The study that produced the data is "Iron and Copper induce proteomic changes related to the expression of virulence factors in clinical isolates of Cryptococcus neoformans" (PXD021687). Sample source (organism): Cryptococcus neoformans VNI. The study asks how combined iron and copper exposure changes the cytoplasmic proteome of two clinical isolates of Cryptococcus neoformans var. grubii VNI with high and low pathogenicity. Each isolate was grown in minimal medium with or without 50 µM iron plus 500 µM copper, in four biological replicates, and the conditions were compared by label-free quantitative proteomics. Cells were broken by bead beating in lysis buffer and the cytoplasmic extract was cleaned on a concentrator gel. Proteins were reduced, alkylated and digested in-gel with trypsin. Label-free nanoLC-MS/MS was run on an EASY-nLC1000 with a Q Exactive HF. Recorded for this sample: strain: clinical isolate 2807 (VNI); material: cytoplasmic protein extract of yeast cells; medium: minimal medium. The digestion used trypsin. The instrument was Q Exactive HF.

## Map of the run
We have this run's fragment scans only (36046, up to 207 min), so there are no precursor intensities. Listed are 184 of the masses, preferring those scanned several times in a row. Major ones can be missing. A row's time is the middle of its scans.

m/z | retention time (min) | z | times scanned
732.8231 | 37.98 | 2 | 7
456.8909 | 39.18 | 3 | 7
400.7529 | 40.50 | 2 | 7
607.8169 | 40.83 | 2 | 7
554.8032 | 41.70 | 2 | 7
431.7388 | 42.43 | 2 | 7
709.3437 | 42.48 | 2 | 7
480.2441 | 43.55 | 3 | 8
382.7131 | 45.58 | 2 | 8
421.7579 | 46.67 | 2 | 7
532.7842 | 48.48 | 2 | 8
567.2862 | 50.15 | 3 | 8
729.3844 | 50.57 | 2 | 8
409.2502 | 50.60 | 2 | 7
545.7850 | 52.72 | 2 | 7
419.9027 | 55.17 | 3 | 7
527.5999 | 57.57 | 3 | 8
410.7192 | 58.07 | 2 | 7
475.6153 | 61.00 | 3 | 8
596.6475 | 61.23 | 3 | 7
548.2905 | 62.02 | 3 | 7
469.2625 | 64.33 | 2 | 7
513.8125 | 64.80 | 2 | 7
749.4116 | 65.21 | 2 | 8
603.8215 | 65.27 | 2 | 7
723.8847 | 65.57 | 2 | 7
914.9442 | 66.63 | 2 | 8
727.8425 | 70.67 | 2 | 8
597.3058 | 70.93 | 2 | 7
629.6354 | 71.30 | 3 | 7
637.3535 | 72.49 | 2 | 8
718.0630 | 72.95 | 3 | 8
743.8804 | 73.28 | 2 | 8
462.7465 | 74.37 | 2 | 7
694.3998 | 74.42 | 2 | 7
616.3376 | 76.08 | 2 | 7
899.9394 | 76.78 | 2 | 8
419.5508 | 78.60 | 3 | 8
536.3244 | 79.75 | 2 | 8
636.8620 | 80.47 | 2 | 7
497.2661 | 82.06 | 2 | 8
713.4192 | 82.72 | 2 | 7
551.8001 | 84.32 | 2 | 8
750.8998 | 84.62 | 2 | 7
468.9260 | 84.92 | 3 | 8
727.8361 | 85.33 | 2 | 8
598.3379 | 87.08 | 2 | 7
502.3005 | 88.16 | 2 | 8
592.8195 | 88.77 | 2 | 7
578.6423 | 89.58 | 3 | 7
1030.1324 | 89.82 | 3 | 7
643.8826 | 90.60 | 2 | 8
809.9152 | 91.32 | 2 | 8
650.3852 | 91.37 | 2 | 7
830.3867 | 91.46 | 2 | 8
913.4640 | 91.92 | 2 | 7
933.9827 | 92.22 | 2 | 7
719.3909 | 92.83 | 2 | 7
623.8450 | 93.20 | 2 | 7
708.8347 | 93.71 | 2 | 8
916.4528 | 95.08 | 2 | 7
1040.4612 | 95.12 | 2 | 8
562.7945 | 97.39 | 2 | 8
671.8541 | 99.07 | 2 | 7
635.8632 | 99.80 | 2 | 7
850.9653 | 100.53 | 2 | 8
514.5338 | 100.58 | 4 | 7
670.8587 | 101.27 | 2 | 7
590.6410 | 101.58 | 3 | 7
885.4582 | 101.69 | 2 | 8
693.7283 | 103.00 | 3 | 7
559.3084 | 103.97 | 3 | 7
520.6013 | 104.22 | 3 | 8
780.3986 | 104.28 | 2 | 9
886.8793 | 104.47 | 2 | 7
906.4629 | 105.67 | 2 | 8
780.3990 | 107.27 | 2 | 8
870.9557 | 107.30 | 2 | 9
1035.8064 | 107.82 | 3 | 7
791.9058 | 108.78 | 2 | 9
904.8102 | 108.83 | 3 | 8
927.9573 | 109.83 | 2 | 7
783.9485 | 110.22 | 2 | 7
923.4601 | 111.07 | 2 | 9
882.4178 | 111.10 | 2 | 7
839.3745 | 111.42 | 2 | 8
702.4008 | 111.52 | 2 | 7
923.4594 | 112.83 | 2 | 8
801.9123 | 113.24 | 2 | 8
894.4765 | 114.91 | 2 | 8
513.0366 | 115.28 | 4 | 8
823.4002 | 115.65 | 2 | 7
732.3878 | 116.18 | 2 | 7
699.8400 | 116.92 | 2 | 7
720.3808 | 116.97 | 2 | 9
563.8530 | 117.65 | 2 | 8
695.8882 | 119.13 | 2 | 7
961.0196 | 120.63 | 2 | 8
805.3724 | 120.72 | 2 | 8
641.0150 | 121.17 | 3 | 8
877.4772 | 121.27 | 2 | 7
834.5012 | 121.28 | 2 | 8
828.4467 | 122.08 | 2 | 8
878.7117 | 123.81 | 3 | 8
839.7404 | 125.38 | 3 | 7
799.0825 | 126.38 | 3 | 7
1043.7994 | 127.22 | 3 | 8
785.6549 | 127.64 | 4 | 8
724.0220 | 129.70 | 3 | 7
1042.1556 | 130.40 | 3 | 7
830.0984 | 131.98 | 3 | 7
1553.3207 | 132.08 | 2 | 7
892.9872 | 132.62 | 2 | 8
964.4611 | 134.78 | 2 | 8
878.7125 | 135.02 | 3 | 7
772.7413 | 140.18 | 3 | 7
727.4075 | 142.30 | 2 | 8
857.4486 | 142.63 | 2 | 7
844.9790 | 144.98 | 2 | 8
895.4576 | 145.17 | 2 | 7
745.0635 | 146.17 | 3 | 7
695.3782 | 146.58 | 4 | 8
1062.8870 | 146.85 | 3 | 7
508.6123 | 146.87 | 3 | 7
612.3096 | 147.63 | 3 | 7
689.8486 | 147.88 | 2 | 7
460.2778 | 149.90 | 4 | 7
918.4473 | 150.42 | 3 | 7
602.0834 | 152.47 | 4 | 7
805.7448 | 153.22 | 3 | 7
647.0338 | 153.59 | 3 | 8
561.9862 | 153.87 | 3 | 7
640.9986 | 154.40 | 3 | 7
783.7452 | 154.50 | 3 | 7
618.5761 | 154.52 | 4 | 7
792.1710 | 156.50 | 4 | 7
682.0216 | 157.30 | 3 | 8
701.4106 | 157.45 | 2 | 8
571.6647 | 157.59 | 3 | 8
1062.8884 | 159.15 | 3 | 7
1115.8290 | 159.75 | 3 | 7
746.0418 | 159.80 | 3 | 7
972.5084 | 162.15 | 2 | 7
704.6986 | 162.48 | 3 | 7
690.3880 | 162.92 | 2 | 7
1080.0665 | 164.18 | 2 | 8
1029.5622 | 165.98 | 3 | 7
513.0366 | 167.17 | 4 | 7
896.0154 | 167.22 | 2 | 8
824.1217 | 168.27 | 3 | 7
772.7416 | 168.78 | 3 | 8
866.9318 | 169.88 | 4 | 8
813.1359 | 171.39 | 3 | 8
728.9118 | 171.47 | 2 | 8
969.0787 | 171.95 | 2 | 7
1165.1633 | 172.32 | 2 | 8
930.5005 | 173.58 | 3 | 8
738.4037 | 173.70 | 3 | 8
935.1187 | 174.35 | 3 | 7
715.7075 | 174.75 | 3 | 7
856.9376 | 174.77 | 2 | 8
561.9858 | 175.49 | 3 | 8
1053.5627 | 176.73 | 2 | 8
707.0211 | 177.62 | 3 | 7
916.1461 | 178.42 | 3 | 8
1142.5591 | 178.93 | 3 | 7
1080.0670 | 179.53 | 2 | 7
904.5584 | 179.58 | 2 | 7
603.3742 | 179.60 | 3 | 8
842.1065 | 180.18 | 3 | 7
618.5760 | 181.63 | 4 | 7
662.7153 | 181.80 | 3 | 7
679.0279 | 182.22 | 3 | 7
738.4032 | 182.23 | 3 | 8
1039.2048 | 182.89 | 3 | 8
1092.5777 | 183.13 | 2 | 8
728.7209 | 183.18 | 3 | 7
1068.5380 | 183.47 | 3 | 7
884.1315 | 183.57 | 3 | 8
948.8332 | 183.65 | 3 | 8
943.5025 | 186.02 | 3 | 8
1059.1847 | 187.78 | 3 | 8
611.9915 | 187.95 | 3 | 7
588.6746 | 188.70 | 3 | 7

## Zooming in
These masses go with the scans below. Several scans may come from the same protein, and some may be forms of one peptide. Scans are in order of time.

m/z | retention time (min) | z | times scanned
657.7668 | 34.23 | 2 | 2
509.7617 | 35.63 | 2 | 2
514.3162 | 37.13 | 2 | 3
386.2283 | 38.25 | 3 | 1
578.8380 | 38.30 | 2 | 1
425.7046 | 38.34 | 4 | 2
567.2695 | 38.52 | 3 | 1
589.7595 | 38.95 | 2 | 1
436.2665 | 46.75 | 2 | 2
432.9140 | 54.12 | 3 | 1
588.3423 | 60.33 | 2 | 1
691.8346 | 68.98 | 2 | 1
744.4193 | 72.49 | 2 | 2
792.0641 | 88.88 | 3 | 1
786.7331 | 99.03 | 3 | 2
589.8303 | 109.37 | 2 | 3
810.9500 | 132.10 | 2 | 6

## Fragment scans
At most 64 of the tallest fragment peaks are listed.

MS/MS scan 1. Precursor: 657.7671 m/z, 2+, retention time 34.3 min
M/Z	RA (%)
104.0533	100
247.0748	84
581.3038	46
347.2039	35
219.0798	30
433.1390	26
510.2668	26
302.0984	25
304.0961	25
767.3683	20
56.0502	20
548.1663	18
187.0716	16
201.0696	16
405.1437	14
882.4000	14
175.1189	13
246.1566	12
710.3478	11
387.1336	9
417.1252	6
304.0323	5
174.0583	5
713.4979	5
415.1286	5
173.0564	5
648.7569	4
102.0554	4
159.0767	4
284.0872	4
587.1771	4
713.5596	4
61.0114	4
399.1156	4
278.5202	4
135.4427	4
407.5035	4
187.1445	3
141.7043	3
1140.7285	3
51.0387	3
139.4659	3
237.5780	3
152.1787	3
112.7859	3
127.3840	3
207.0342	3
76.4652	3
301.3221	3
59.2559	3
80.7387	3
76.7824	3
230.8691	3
Peak identities:
y1 175.12
y2 246.16
y3 347.20
y4 510.27
y5 581.30
y6 710.35
y7 767.37
y8 882.40
b2 247.07
b3 304.10
b4 433.14
b5 548.17
b4-18 415.13
b6-18 587.18
a2 219.08
a4 405.14
prec-18^2 648.76
int. GE-28 159.08
int. DG 173.06
int. GE 187.07
int. DGE-18 284.09
int. DGE 302.10
int. DGED 417.13
immonium E 102.06
immonium M 104.05
Possible identities:
1. MDGEDGEAYTAR (0.99)

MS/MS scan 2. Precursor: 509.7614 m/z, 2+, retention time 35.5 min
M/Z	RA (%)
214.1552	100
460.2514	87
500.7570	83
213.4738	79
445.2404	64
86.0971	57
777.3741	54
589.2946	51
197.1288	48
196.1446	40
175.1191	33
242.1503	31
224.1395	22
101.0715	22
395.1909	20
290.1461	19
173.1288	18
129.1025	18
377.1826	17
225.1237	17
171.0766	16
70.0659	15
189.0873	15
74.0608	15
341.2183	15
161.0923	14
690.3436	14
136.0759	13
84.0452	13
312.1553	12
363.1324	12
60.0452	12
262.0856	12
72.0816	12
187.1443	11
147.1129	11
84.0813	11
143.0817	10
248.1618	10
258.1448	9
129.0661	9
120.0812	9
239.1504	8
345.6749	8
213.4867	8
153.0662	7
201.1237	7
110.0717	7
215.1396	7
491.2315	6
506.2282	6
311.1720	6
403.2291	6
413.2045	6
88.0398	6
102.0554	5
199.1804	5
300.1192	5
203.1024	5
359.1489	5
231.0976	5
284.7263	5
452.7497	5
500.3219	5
Peak identities:
y1 175.12
y2 290.15
y3 403.23
y4 460.25
y5 589.29
y6 690.34
y6^2 345.67
y7 777.37
b2 242.15
b2-18 224.14
b2-17 225.12
b3-18 311.17
b3-17 312.16
b4-17 413.20
a1 101.07
a2 214.16
prec-18^2 500.76
int. ST-28 161.09
int. ST-18 171.08
int. IS-28 173.13
int. ST 189.09
int. IS 201.12
int. TE-28 203.10
int. TE 231.10
immonium S 60.05
immonium T 74.06
immonium E-18 84.05
immonium L/I 86.10
immonium D 88.04
immonium E 102.06
Possible identities:
1. QISTEGLDR (0.99)

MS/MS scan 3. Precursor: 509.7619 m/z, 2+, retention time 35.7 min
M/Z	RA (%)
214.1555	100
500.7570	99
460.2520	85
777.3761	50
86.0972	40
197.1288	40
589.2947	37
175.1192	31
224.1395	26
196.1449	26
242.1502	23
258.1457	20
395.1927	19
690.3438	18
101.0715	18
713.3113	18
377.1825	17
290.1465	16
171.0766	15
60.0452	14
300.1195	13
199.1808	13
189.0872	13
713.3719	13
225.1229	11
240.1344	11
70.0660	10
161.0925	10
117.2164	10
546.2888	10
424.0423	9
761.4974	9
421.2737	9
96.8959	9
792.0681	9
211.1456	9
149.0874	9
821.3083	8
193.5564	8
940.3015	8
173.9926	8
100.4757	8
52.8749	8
The same precursor as scan 2 and at about the same time. Recurring here: that scan's b2, y1, y2, y4, y5, y6 and y7.
Peak identities:
y1 175.12
y2 290.15
y4 460.25
y5 589.29
y6 690.34
y7 777.38
b2 242.15
b2-18 224.14
b2-17 225.12
a1 101.07
a2 214.16
prec-18^2 500.76
int. ST-28 161.09
int. ST-18 171.08
int. ST 189.09
immonium S 60.05
immonium L/I 86.10
Possible identities:
1. QISTEGLDR (0.99)

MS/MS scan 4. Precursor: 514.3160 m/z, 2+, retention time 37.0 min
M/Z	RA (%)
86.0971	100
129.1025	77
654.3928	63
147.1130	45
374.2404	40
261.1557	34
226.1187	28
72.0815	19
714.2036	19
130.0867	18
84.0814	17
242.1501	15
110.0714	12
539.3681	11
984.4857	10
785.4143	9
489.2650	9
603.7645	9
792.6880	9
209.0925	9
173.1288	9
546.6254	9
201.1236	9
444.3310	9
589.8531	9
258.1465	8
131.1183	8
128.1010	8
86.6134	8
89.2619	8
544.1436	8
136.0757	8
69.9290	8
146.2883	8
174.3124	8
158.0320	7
Peak identities:
y1 147.11
y2 261.16
y3 374.24
y4 489.27
b5 539.37
b6 654.39
y1-18 129.10
y1-17 130.09
immonium V 72.08
immonium K-17 84.08
immonium L/I 86.10
Possible identities:
1. RVIAVDINK (0.80)

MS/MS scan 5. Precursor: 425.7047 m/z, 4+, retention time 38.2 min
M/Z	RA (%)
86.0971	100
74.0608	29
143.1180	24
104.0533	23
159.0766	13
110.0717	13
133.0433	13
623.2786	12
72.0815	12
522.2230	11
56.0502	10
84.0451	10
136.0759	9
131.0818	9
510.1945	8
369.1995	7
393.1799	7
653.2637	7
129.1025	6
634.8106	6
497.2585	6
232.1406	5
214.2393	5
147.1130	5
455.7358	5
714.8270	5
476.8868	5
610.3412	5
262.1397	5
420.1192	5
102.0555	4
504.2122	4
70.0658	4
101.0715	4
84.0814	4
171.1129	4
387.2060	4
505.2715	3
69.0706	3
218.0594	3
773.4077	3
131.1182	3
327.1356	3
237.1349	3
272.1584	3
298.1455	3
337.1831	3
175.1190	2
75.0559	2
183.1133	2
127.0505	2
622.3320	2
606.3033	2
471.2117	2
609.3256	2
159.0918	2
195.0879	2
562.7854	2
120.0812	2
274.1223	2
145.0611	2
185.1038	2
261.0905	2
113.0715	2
Peak identities:
y1 175.12
y2 232.14
y3 369.20
y3^2 185.10
y4 497.26
y5 610.34
y6 773.41
y6^2 387.21
y7^2 455.74
y8^2 505.27
y8^3 337.18
y9^2 562.79
y10^2 606.30
y11^2 634.81
y12^2 714.83
y12^3 476.89
b2 159.08
b3 272.16
a1 74.06
a2 131.08
int. GS-18 127.05
int. GI-28 143.12
int. GS 145.06
int. GI 171.11
int. HG 195.09
int. C(cam)G 218.06
int. VH 237.13
int. IC(cam) 274.12
int. C(cam)GSD 420.12
immonium V 72.08
immonium Q-17 84.05
immonium L/I 86.10
immonium Q 101.07
immonium H 110.07
immonium C(cam) 133.04
immonium Y 136.08
Possible identities:
1. TGIC(cam)GSDVHYLQHGR (0.99)

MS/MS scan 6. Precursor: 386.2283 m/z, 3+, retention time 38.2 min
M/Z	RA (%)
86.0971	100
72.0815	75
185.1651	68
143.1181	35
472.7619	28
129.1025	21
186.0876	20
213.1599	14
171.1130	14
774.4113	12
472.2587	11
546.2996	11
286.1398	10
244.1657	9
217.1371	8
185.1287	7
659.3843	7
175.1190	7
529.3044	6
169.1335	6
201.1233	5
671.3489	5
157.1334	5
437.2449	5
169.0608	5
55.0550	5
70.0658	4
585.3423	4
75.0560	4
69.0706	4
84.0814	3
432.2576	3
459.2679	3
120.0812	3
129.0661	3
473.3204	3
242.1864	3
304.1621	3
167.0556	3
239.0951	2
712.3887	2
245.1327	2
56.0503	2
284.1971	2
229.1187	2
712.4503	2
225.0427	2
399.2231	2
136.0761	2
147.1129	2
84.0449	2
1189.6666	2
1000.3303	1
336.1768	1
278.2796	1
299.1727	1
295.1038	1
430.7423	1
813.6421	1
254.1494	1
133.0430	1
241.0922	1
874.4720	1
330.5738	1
Peak identities:
y1 175.12
y2 304.16
y3 432.26
y4 546.30
y5 659.38
y6 774.41
y7^2 437.24
y8^2 472.76
y9^2 529.30
b2 213.16
b3 284.20
a2 185.17
int. AV-28 143.12
int. IA-28 157.13
int. AV 171.11
int. IA 185.13
int. DI-28 201.12
int. DI 229.12
int. AVD 286.14
int. IAVD 399.22
immonium V 72.08
immonium E-18 84.04
immonium K-17 84.08
immonium L/I 86.10
Possible identities:
1. VIAVDINKER (0.99)

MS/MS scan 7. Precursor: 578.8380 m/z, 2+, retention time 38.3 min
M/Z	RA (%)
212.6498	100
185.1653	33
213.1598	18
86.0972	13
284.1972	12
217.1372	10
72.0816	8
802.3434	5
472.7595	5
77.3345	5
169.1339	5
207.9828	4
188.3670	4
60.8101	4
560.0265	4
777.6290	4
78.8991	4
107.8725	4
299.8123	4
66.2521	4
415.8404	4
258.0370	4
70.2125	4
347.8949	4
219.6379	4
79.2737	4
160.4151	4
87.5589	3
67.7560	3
The same neutral mass as scan 6, in a different charge state and at about the same time. The peaks in common include scan 6's b2, b3 and y8^2.
Peak identities:
y8^2 472.76
b2 213.16
b3 284.20
a2 185.17
immonium V 72.08
immonium L/I 86.10
Possible identities:
1. VIAVDINKER (0.60)

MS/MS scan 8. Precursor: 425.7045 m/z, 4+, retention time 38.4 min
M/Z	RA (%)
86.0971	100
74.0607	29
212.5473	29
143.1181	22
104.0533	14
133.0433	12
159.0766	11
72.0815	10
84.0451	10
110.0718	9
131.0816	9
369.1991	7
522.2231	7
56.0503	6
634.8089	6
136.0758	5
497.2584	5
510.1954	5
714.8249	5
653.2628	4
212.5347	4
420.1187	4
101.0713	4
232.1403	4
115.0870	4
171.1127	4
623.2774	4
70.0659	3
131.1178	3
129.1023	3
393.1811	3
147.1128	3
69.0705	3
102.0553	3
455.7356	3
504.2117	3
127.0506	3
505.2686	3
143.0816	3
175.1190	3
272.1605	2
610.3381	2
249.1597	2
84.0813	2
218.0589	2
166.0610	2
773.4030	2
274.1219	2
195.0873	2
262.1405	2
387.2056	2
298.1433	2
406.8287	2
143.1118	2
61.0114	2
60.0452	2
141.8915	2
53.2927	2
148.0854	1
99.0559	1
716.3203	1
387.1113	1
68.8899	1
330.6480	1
Same precursor as scan 5 and at about the same time. The peaks in common include scan 5's y4, y5, y6, y6^2, y7^2, y8^2, y11^2 and y12^2.
Peak identities:
y1 175.12
y2 232.14
y3 369.20
y4 497.26
y5 610.34
y6 773.40
y6^2 387.21
y7^2 455.74
y8^2 505.27
y11^2 634.81
y12^2 714.82
b2 159.08
b3 272.16
a1 74.06
a2 131.08
int. GI-28 143.12
int. GI 171.11
int. HG 195.09
int. C(cam)G 218.06
int. IC(cam) 274.12
int. C(cam)GSD 420.12
immonium S 60.05
immonium V 72.08
immonium Q-17 84.05
immonium L/I 86.10
immonium Q 101.07
immonium H 110.07
immonium C(cam) 133.04
immonium Y 136.08
Possible identities:
1. TGIC(cam)GSDVHYLQHGR (0.99)

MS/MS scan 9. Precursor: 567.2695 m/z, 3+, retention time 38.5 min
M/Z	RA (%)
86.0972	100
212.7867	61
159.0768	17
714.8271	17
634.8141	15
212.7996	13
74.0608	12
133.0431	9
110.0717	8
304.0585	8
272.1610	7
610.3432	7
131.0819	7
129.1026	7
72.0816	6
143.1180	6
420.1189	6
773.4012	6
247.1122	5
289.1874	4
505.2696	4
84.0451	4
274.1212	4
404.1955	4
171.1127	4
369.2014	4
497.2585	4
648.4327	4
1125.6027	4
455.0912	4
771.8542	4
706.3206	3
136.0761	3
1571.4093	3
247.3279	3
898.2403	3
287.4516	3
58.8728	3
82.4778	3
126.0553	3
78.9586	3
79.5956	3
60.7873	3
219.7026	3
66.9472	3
Same neutral mass as scan 8, in a different charge state and at about the same time. Recurring here: that scan's b3, y3, y4, y5, y6, y8^2, y11^2 and y12^2.
Peak identities:
y3 369.20
y4 497.26
y5 610.34
y6 773.40
y8^2 505.27
y11^2 634.81
y12^2 714.83
b2 159.08
b3 272.16
y12-17^2 706.32
a1 74.06
a2 131.08
int. GI-28 143.12
int. GI 171.11
int. IC(cam) 274.12
int. C(cam)GSD 420.12
immonium V 72.08
immonium Q-17 84.05
immonium L/I 86.10
immonium H 110.07
immonium C(cam) 133.04
immonium Y 136.08
Possible identities:
1. TGIC(cam)GSDVHYLQHGR (0.99)

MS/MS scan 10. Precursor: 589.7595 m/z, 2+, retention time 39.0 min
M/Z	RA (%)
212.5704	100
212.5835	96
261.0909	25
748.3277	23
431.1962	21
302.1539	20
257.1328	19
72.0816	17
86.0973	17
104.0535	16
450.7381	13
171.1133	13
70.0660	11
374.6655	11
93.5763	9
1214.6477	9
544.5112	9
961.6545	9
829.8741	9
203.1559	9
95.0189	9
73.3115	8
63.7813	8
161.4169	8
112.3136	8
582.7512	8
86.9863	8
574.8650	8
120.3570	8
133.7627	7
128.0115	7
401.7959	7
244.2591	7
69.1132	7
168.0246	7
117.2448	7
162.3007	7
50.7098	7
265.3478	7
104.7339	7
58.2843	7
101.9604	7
Peak identities:
y6 748.33
y6^2 374.67
b2 171.11
b3 302.15
b4 431.20
immonium P 70.07
immonium V 72.08
immonium M 104.05
Possible identities:
1. VAMEPGVC(cam)C(cam)R (0.90)

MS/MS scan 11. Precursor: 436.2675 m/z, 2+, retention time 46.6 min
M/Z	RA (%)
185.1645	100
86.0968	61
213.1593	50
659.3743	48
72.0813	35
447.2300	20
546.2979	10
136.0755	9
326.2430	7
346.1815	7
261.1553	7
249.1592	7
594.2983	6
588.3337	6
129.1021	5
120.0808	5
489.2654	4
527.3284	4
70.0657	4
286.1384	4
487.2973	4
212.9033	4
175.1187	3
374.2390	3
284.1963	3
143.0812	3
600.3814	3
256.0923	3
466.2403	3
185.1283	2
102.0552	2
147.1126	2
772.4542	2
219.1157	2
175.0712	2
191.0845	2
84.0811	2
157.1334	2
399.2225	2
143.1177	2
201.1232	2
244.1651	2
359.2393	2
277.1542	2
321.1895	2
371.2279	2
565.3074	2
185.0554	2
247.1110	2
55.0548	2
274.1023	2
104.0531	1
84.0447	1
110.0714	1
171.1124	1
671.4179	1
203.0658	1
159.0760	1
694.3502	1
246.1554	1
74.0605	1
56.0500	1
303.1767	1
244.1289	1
Against scan 6, this peptide measures about 285.14 Da lighter. The peaks in common include scan 6's b2 and b3. Moved by the same mass: scan 6's y3 to 147.11 (y1 here), y4 to 261.16 (y2 here), y5 to 374.24 (y3 here), y6 to 489.27 (y4 here).
Peak identities:
y1 147.11
y2 261.16
y3 374.24
y4 489.27
y5 588.33
y6 659.37
y7 772.45
b2 213.16
b3 284.20
y1-18 129.10
y2-17 244.13
a2 185.16
int. AV-28 143.12
int. IA-28 157.13
int. AV 171.11
int. IA 185.13
int. AVD 286.14
int. IAVD 399.22
immonium V 72.08
immonium K-17 84.08
immonium L/I 86.10
Possible identities:
1. VIAVDINK (0.99)

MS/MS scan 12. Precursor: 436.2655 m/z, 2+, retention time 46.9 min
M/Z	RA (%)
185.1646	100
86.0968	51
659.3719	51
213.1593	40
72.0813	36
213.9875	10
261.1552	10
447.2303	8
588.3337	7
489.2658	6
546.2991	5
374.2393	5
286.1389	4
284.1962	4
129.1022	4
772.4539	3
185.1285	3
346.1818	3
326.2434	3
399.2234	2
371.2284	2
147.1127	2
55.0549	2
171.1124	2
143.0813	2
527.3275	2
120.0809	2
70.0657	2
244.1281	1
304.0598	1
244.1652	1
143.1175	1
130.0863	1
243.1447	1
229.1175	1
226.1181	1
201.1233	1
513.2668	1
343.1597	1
The same precursor as scan 11 and at about the same time. Shared peaks include that scan's b3, y1, y2, y3, y4, y5, y6 and y7.
Peak identities:
y1 147.11
y2 261.16
y3 374.24
y4 489.27
y5 588.33
y6 659.37
y7 772.45
b2 213.16
b3 284.20
y1-18 129.10
y1-17 130.09
y2-18 243.14
y2-17 244.13
a2 185.16
int. AV-28 143.12
int. AV 171.11
int. IA 185.13
int. DI-28 201.12
int. DI 229.12
int. AVD 286.14
int. DIN 343.16
int. IAVD 399.22
immonium V 72.08
immonium L/I 86.10
Possible identities:
1. VIAVDINK (0.99)

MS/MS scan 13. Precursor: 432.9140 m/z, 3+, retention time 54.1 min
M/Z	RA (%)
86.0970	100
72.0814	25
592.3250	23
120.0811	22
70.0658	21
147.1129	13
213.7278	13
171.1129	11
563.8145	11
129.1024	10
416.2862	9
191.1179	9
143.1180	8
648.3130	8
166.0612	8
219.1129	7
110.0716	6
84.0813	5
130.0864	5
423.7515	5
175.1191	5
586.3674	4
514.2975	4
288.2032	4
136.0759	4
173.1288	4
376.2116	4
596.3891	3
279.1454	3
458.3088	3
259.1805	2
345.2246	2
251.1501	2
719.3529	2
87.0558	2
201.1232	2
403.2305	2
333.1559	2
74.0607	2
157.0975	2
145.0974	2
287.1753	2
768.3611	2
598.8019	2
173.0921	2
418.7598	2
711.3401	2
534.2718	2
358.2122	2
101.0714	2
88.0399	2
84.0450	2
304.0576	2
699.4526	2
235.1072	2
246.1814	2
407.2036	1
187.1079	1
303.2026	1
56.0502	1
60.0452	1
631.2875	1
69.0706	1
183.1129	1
Peak identities:
y1 147.11
y1^2 74.06
y2 246.18
y3 303.20
y4 416.29
y10^2 563.81
y10^3 376.21
y11^2 592.33
b2 171.11
y1-18 129.10
y1-17 130.09
a2 143.12
int. GV 157.10
int. PNVRED 711.34
immonium P 70.07
immonium V 72.08
immonium E-18 84.05
immonium K-17 84.08
immonium L/I 86.10
immonium N 87.06
immonium D 88.04
Possible identities:
1. LGPNVREDLGVK (0.99)

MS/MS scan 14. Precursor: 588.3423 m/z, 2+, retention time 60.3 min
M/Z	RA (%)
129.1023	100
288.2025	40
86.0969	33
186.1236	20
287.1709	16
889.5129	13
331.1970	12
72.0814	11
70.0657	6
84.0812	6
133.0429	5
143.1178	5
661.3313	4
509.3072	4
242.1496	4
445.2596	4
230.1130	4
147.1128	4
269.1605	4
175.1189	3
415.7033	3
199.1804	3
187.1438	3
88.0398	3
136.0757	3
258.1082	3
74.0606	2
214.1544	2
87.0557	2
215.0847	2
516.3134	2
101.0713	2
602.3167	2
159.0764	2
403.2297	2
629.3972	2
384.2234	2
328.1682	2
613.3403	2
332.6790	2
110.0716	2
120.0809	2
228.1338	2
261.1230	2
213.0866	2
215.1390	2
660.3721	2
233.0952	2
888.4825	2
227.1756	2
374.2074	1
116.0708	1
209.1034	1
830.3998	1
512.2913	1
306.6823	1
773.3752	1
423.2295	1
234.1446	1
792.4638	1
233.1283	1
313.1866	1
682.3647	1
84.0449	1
Peak identities:
y1 175.12
y2 288.20
y3 403.23
y4 516.31
y5 629.40
y6 792.46
y7 889.51
y7^2 445.26
y8^2 509.31
b2 159.08
b3 287.17
b4 384.22
b6 660.37
b8 888.48
b3-18 269.16
a1 74.06
int. PYI 374.21
int. PYILD 602.32
immonium P 70.07
immonium K-17 84.08
immonium L/I 86.10
immonium D 88.04
immonium Y 136.08
Possible identities:
1. TGKPYILDLR (0.99)

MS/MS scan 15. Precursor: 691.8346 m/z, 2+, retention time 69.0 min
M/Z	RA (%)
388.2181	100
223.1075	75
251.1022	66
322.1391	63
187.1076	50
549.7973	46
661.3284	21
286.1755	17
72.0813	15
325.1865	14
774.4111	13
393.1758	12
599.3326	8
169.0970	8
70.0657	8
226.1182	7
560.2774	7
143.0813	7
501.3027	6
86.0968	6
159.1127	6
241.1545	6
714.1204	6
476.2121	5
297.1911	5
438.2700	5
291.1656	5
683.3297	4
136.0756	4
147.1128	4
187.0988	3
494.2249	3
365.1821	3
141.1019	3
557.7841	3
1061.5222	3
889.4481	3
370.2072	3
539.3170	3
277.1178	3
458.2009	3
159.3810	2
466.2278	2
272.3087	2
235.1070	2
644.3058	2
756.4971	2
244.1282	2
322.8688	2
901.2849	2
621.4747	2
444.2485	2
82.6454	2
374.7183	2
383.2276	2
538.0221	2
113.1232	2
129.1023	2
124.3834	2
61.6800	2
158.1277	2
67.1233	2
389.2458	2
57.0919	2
Peak identities:
y1 147.11
y3 291.17
y4 388.22
y5 501.30
y6 661.33
y7 774.41
y8 889.45
y10 1061.52
b2 251.10
b3 322.14
b4 393.18
b5 494.22
y1-18 129.10
y4-18 370.21
y6-17 644.31
y11-18^2 557.78
b5-18 476.21
a2 223.11
a4 365.18
a5 466.23
int. AA 143.08
int. AAT-18 226.12
int. YA 235.11
int. AAT 244.13
immonium P 70.07
immonium L/I 86.10
immonium Y 136.08
Possible identities:
1. SYAATDIC(cam)IPGSK (0.99)

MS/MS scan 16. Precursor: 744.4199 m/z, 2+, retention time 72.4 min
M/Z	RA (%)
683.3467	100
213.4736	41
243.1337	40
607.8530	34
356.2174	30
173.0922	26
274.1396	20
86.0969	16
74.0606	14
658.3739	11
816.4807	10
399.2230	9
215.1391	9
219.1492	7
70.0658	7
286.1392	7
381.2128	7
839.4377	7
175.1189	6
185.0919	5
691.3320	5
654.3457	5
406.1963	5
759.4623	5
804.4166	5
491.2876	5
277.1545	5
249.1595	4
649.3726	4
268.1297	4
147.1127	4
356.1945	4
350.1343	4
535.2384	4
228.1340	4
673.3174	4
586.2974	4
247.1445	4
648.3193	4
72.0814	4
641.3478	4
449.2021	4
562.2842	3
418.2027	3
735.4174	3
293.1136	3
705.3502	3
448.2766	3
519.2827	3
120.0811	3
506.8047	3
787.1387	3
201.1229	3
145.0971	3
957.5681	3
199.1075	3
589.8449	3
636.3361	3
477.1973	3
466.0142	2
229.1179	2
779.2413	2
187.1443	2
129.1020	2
Peak identities:
y1 147.11
y4 448.28
y7 759.46
y8 816.48
y12^2 607.85
y13^2 658.37
b2 173.09
b3 274.14
y1-18 129.10
y10-18^2 506.80
y13-18^2 649.37
b7-18 654.35
a1 74.06
a2 145.10
prec-18^2 735.42
int. TPS-18 268.13
int. TPS 286.14
int. PSTI 399.22
immonium P 70.07
immonium L/I 86.10
Possible identities:
1. TATPSTIGPLTTSIK (0.90)
Another precursor seems to contribute: LELYEGVPPAQDR [z=2] - y1 175.12, b2 243.13, b3 356.22, y3 418.20, b4 519.28, y5 586.30, b5 648.32, y6 683.35, b6 705.35, b7 804.42, y8 839.44

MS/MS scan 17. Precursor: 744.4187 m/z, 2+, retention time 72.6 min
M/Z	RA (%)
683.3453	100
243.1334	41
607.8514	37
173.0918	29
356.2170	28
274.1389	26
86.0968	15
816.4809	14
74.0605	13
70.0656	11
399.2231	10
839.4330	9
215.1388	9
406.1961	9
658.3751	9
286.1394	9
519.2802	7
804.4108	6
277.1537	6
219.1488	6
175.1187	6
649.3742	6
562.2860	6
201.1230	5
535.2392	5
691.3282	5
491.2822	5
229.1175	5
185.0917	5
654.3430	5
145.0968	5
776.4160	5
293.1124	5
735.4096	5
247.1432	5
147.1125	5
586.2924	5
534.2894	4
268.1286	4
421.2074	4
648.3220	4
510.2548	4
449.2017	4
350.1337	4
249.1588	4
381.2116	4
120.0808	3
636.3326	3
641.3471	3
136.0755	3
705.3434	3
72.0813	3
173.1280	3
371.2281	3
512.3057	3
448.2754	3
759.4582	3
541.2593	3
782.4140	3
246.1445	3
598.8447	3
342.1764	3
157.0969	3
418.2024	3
The same precursor as scan 16 and at about the same time. Recurring here: that scan's b2, b3, y1, y4, y7, y8, y12^2 and y13^2.
Peak identities:
y1 147.11
y4 448.28
y7 759.46
y8 816.48
y12^2 607.85
y13^2 658.38
b2 173.09
b3 274.14
y7-18^2 371.23
y12-18^2 598.84
y13-18^2 649.37
b6-18 541.26
b7-18 654.34
a1 74.06
a2 145.10
a3 246.14
prec-18^2 735.41
int. TPS-18 268.13
int. TPS 286.14
int. PSTI 399.22
immonium P 70.07
immonium L/I 86.10
Possible identities:
1. TATPSTIGPLTTSIK (0.90)
Another precursor seems to contribute: LELYEGVPPAQDR [z=2] - y1 175.12, b2 243.13, b3 356.22, y3 418.20, b4 519.28, y5 586.29, b5 648.32, y6 683.35, b6 705.34, y7 782.41, b7 804.41, y8 839.43

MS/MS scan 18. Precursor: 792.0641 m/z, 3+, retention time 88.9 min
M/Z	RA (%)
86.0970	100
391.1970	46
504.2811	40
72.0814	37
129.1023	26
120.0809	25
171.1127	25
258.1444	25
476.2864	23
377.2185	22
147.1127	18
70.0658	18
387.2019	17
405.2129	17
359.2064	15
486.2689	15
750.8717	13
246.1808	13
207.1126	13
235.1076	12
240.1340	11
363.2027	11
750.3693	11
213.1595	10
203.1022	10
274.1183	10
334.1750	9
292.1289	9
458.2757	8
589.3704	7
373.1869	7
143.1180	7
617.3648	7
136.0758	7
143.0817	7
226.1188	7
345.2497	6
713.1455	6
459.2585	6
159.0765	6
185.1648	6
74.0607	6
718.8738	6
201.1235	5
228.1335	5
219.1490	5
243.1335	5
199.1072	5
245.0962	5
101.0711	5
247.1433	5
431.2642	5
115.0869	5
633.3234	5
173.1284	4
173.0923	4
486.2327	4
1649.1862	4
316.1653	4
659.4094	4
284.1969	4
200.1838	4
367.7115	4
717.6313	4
Peak identities:
y1 147.11
y1^2 74.06
y2 246.18
y3 345.25
y3^2 173.13
y7 659.41
y14^2 750.37
b2 171.11
b3 258.14
b4 405.21
b5 504.28
b6 617.36
y1-18 129.10
b3-18 240.13
b4-18 387.20
b5-18 486.27
a2 143.12
a4 377.22
a5 476.29
a6 589.37
int. SA 159.08
int. VL-28 185.16
int. SF-28 207.11
int. VL 213.16
int. FV-28 219.15
int. AGV 228.13
int. SF 235.11
int. LE 243.13
int. PM(ox) 245.10
int. FV 247.14
int. GSF-18 274.12
int. GSF 292.13
int. SFV-18 316.17
int. SFV 334.18
int. GSFV 391.20
immonium P 70.07
immonium V 72.08
immonium L/I 86.10
immonium F 120.08
y14^2 13C 750.87
Possible identities:
1. IGSFVLEEPM(ox)C(cam)LGHESAGVVVK (0.90)

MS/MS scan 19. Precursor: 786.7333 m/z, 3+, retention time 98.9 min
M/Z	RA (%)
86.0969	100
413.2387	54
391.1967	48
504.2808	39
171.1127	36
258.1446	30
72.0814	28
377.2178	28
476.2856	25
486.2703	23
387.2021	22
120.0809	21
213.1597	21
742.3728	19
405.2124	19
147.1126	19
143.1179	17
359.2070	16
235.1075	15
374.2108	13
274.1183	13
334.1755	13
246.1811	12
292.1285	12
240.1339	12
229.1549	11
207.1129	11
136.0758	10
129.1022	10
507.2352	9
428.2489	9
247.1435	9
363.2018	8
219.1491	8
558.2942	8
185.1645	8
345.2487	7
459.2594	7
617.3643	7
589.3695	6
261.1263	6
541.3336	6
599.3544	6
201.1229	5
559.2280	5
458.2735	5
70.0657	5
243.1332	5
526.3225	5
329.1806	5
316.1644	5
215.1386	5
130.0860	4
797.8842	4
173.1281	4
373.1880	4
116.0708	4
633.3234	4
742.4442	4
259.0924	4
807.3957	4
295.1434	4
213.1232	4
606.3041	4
Relative to scan 18, the neutral mass is about 15.99 Da lighter. Recurring here: scan 18's b3, b4, b5, b6, y1, y2, y3 and y3^2. Shifted by that mass, divided by the ion's charge: that scan's y14^2 to 742.37.
Peak identities:
y1 147.11
y2 246.18
y3 345.25
y3^2 173.13
y14^2 742.37
b2 171.11
b3 258.14
b4 405.21
b5 504.28
b6 617.36
y1-18 129.10
y1-17 130.09
y2-17 229.15
y15-18^2 797.88
b3-18 240.13
b4-18 387.20
b5-18 486.27
b6-18 599.35
a2 143.12
a4 377.22
a5 476.29
a6 589.37
int. VL-28 185.16
int. SF-28 207.11
int. VL 213.16
int. LE-28 215.14
int. FV-28 219.15
int. SF 235.11
int. LE 243.13
int. FV 247.14
int. EE 259.09
int. GSF-18 274.12
int. GSF 292.13
int. SFV-18 316.16
int. SFV 334.18
int. GSFV 391.20
immonium P 70.07
immonium V 72.08
immonium L/I 86.10
immonium F 120.08
Possible identities:
1. IGSFVLEEPMC(cam)LGHESAGVVVK (0.90)

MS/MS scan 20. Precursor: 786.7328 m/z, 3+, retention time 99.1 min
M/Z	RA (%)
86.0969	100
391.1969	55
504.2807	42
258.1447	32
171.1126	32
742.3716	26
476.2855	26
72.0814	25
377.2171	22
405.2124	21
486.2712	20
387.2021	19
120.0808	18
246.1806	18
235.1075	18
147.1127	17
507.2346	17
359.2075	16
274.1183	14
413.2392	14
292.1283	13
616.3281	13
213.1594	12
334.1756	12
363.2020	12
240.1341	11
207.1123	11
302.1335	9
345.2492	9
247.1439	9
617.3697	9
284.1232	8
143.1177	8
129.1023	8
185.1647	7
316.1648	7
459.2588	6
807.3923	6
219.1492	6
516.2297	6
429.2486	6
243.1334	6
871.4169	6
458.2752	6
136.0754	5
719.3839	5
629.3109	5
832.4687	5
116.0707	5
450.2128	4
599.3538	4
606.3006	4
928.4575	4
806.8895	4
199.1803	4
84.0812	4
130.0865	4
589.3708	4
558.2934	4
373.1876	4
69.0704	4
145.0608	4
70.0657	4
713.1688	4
Same precursor as scan 19 and at about the same time. Recurring here: that scan's b3, b4, b5, b6, y1, y2, y3 and y14^2.
Peak identities:
y1 147.11
y2 246.18
y3 345.25
y14^2 742.37
y15^2 806.89
y16^2 871.42
b2 171.11
b3 258.14
b4 405.21
b5 504.28
b6 617.37
y1-18 129.10
y1-17 130.09
b3-18 240.13
b4-18 387.20
b5-18 486.27
b6-18 599.35
a2 143.12
a4 377.22
a5 476.29
a6 589.37
int. GS 145.06
int. VL-28 185.16
int. SF-28 207.11
int. VL 213.16
int. FV-28 219.15
int. SF 235.11
int. LE 243.13
int. FV 247.14
int. GSF-18 274.12
int. GSF 292.13
int. SFV-18 316.16
int. SFV 334.18
int. GSFV 391.20
immonium P 70.07
immonium V 72.08
immonium K-17 84.08
immonium L/I 86.10
immonium F 120.08
y15^2 13C 807.39
Possible identities:
1. IGSFVLEEPMC(cam)LGHESAGVVVK (0.90)

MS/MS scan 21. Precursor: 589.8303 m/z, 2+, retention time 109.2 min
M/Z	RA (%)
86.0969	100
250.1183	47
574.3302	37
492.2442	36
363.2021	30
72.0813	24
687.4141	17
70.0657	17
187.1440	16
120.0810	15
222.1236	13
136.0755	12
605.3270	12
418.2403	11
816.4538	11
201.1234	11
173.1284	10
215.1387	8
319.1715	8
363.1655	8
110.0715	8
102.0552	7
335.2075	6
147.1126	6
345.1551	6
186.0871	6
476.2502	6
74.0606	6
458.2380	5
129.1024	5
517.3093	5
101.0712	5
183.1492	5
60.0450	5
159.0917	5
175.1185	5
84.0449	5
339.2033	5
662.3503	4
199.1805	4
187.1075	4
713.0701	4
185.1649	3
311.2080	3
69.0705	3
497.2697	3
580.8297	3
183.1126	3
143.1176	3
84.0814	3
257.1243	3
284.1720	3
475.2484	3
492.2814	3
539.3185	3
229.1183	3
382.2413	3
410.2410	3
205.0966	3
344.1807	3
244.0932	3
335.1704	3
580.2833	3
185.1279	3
Peak identities:
y1 175.12
y6 687.41
y7 816.45
b3 363.20
b4 492.24
a3 335.21
immonium E-18 84.04
immonium K-17 84.08
immonium L/I 86.10
immonium E 102.06
immonium Y 136.08
Possible identities:
1. KYAEEAAKLR (0.75)

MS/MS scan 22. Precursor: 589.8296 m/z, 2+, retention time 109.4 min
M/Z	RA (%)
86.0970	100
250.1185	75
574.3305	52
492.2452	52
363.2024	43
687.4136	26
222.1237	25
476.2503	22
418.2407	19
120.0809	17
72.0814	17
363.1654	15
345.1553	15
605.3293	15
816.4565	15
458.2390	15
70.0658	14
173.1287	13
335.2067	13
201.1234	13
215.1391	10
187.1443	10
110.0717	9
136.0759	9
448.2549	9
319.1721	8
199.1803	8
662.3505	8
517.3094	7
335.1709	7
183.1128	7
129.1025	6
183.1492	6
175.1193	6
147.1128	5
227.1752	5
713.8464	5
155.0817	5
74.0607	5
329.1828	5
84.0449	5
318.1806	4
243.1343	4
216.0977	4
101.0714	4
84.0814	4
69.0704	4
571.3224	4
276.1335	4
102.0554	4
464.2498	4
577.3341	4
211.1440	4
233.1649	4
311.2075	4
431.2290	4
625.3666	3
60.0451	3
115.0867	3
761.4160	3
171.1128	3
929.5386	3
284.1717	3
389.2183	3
Peak identities:
y1 175.12
y6 687.41
y7 816.46
b3 363.20
b4 492.25
a3 335.21
a4 464.25
immonium E-18 84.04
immonium K-17 84.08
immonium L/I 86.10
immonium E 102.06
immonium Y 136.08
Possible identities:
1. KYAEEAAKLR (0.65)

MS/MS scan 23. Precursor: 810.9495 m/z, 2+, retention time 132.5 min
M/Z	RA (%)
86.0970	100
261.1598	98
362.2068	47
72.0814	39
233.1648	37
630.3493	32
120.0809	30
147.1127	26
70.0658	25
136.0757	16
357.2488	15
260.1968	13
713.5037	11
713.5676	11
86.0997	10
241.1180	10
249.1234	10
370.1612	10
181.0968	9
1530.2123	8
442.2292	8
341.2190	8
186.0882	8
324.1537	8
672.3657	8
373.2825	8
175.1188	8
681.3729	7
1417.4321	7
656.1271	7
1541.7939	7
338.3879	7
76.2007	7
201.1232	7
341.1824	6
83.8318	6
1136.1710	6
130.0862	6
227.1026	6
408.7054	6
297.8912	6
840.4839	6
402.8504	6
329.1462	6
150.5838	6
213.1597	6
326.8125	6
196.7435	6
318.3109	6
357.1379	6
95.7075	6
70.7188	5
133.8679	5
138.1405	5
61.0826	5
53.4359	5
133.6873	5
Peak identities: none made
Possible identities: no peptide assigned

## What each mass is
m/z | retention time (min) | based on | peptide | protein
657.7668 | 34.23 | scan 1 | MDGEDGEAYTAR | Chlorophyll synthesis pathway protein BchC (J9VFX5)
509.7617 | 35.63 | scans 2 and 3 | QISTEGLDR | Stress-response A/B barrel domain-containing protein (J9VUU3)
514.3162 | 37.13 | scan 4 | RVIAVDINK (uncertain) | Chlorophyll synthesis pathway protein BchC (J9VFX5), if the peptide is right
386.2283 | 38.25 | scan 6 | VIAVDINKER | Chlorophyll synthesis pathway protein BchC (J9VFX5)
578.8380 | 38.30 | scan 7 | VIAVDINKER (uncertain) | Chlorophyll synthesis pathway protein BchC (J9VFX5), if the peptide is right
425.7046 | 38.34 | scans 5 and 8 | TGIC(cam)GSDVHYLQHGR | Chlorophyll synthesis pathway protein BchC (J9VFX5)
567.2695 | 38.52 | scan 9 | TGIC(cam)GSDVHYLQHGR | Chlorophyll synthesis pathway protein BchC (J9VFX5)
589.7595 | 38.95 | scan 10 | VAMEPGVC(cam)C(cam)R | Chlorophyll synthesis pathway protein BchC (J9VFX5)
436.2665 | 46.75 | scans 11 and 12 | VIAVDINK | Chlorophyll synthesis pathway protein BchC (J9VFX5)
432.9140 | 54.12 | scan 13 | LGPNVREDLGVK | Chlorophyll synthesis pathway protein BchC (J9VFX5)
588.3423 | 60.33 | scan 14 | TGKPYILDLR | Stress-response A/B barrel domain-containing protein (J9VUU3)
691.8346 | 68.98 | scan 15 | SYAATDIC(cam)IPGSK | Chlorophyll synthesis pathway protein BchC (J9VFX5)
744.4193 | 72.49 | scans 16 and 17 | TATPSTIGPLTTSIK | Stress-response A/B barrel domain-containing protein (J9VUU3)
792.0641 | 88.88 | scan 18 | IGSFVLEEPM(ox)C(cam)LGHESAGVVVK | Chlorophyll synthesis pathway protein BchC (J9VFX5)
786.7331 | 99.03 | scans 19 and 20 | IGSFVLEEPMC(cam)LGHESAGVVVK | Chlorophyll synthesis pathway protein BchC (J9VFX5)
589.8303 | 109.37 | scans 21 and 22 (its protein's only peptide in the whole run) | KYAEEAAKLR (uncertain) | Afadin and alpha-actinin-binding-domain-containing protein (J9VGG9), if the peptide is right (rests on one peptide)
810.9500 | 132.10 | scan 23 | unassigned | -

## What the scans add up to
- Scans 1, 5, 6, 8, 9, 10, 11, 12, 13, 15, 18, 19 and 20: 8 peptides of Chlorophyll synthesis pathway protein BchC (CNAG_00115, J9VFX5). These scans cover residues 42-90, 95-104, 205-214 and 220-244 of its 379 residues. Scans 4 and 7 may belong here too.
- Scans 2, 3, 14, 16 and 17: 3 peptides of Stress-response A/B barrel domain-containing protein (CNAG_01822, J9VUU3). These scans cover residues 11-25, 36-45 and 49-57 of its 109 residues.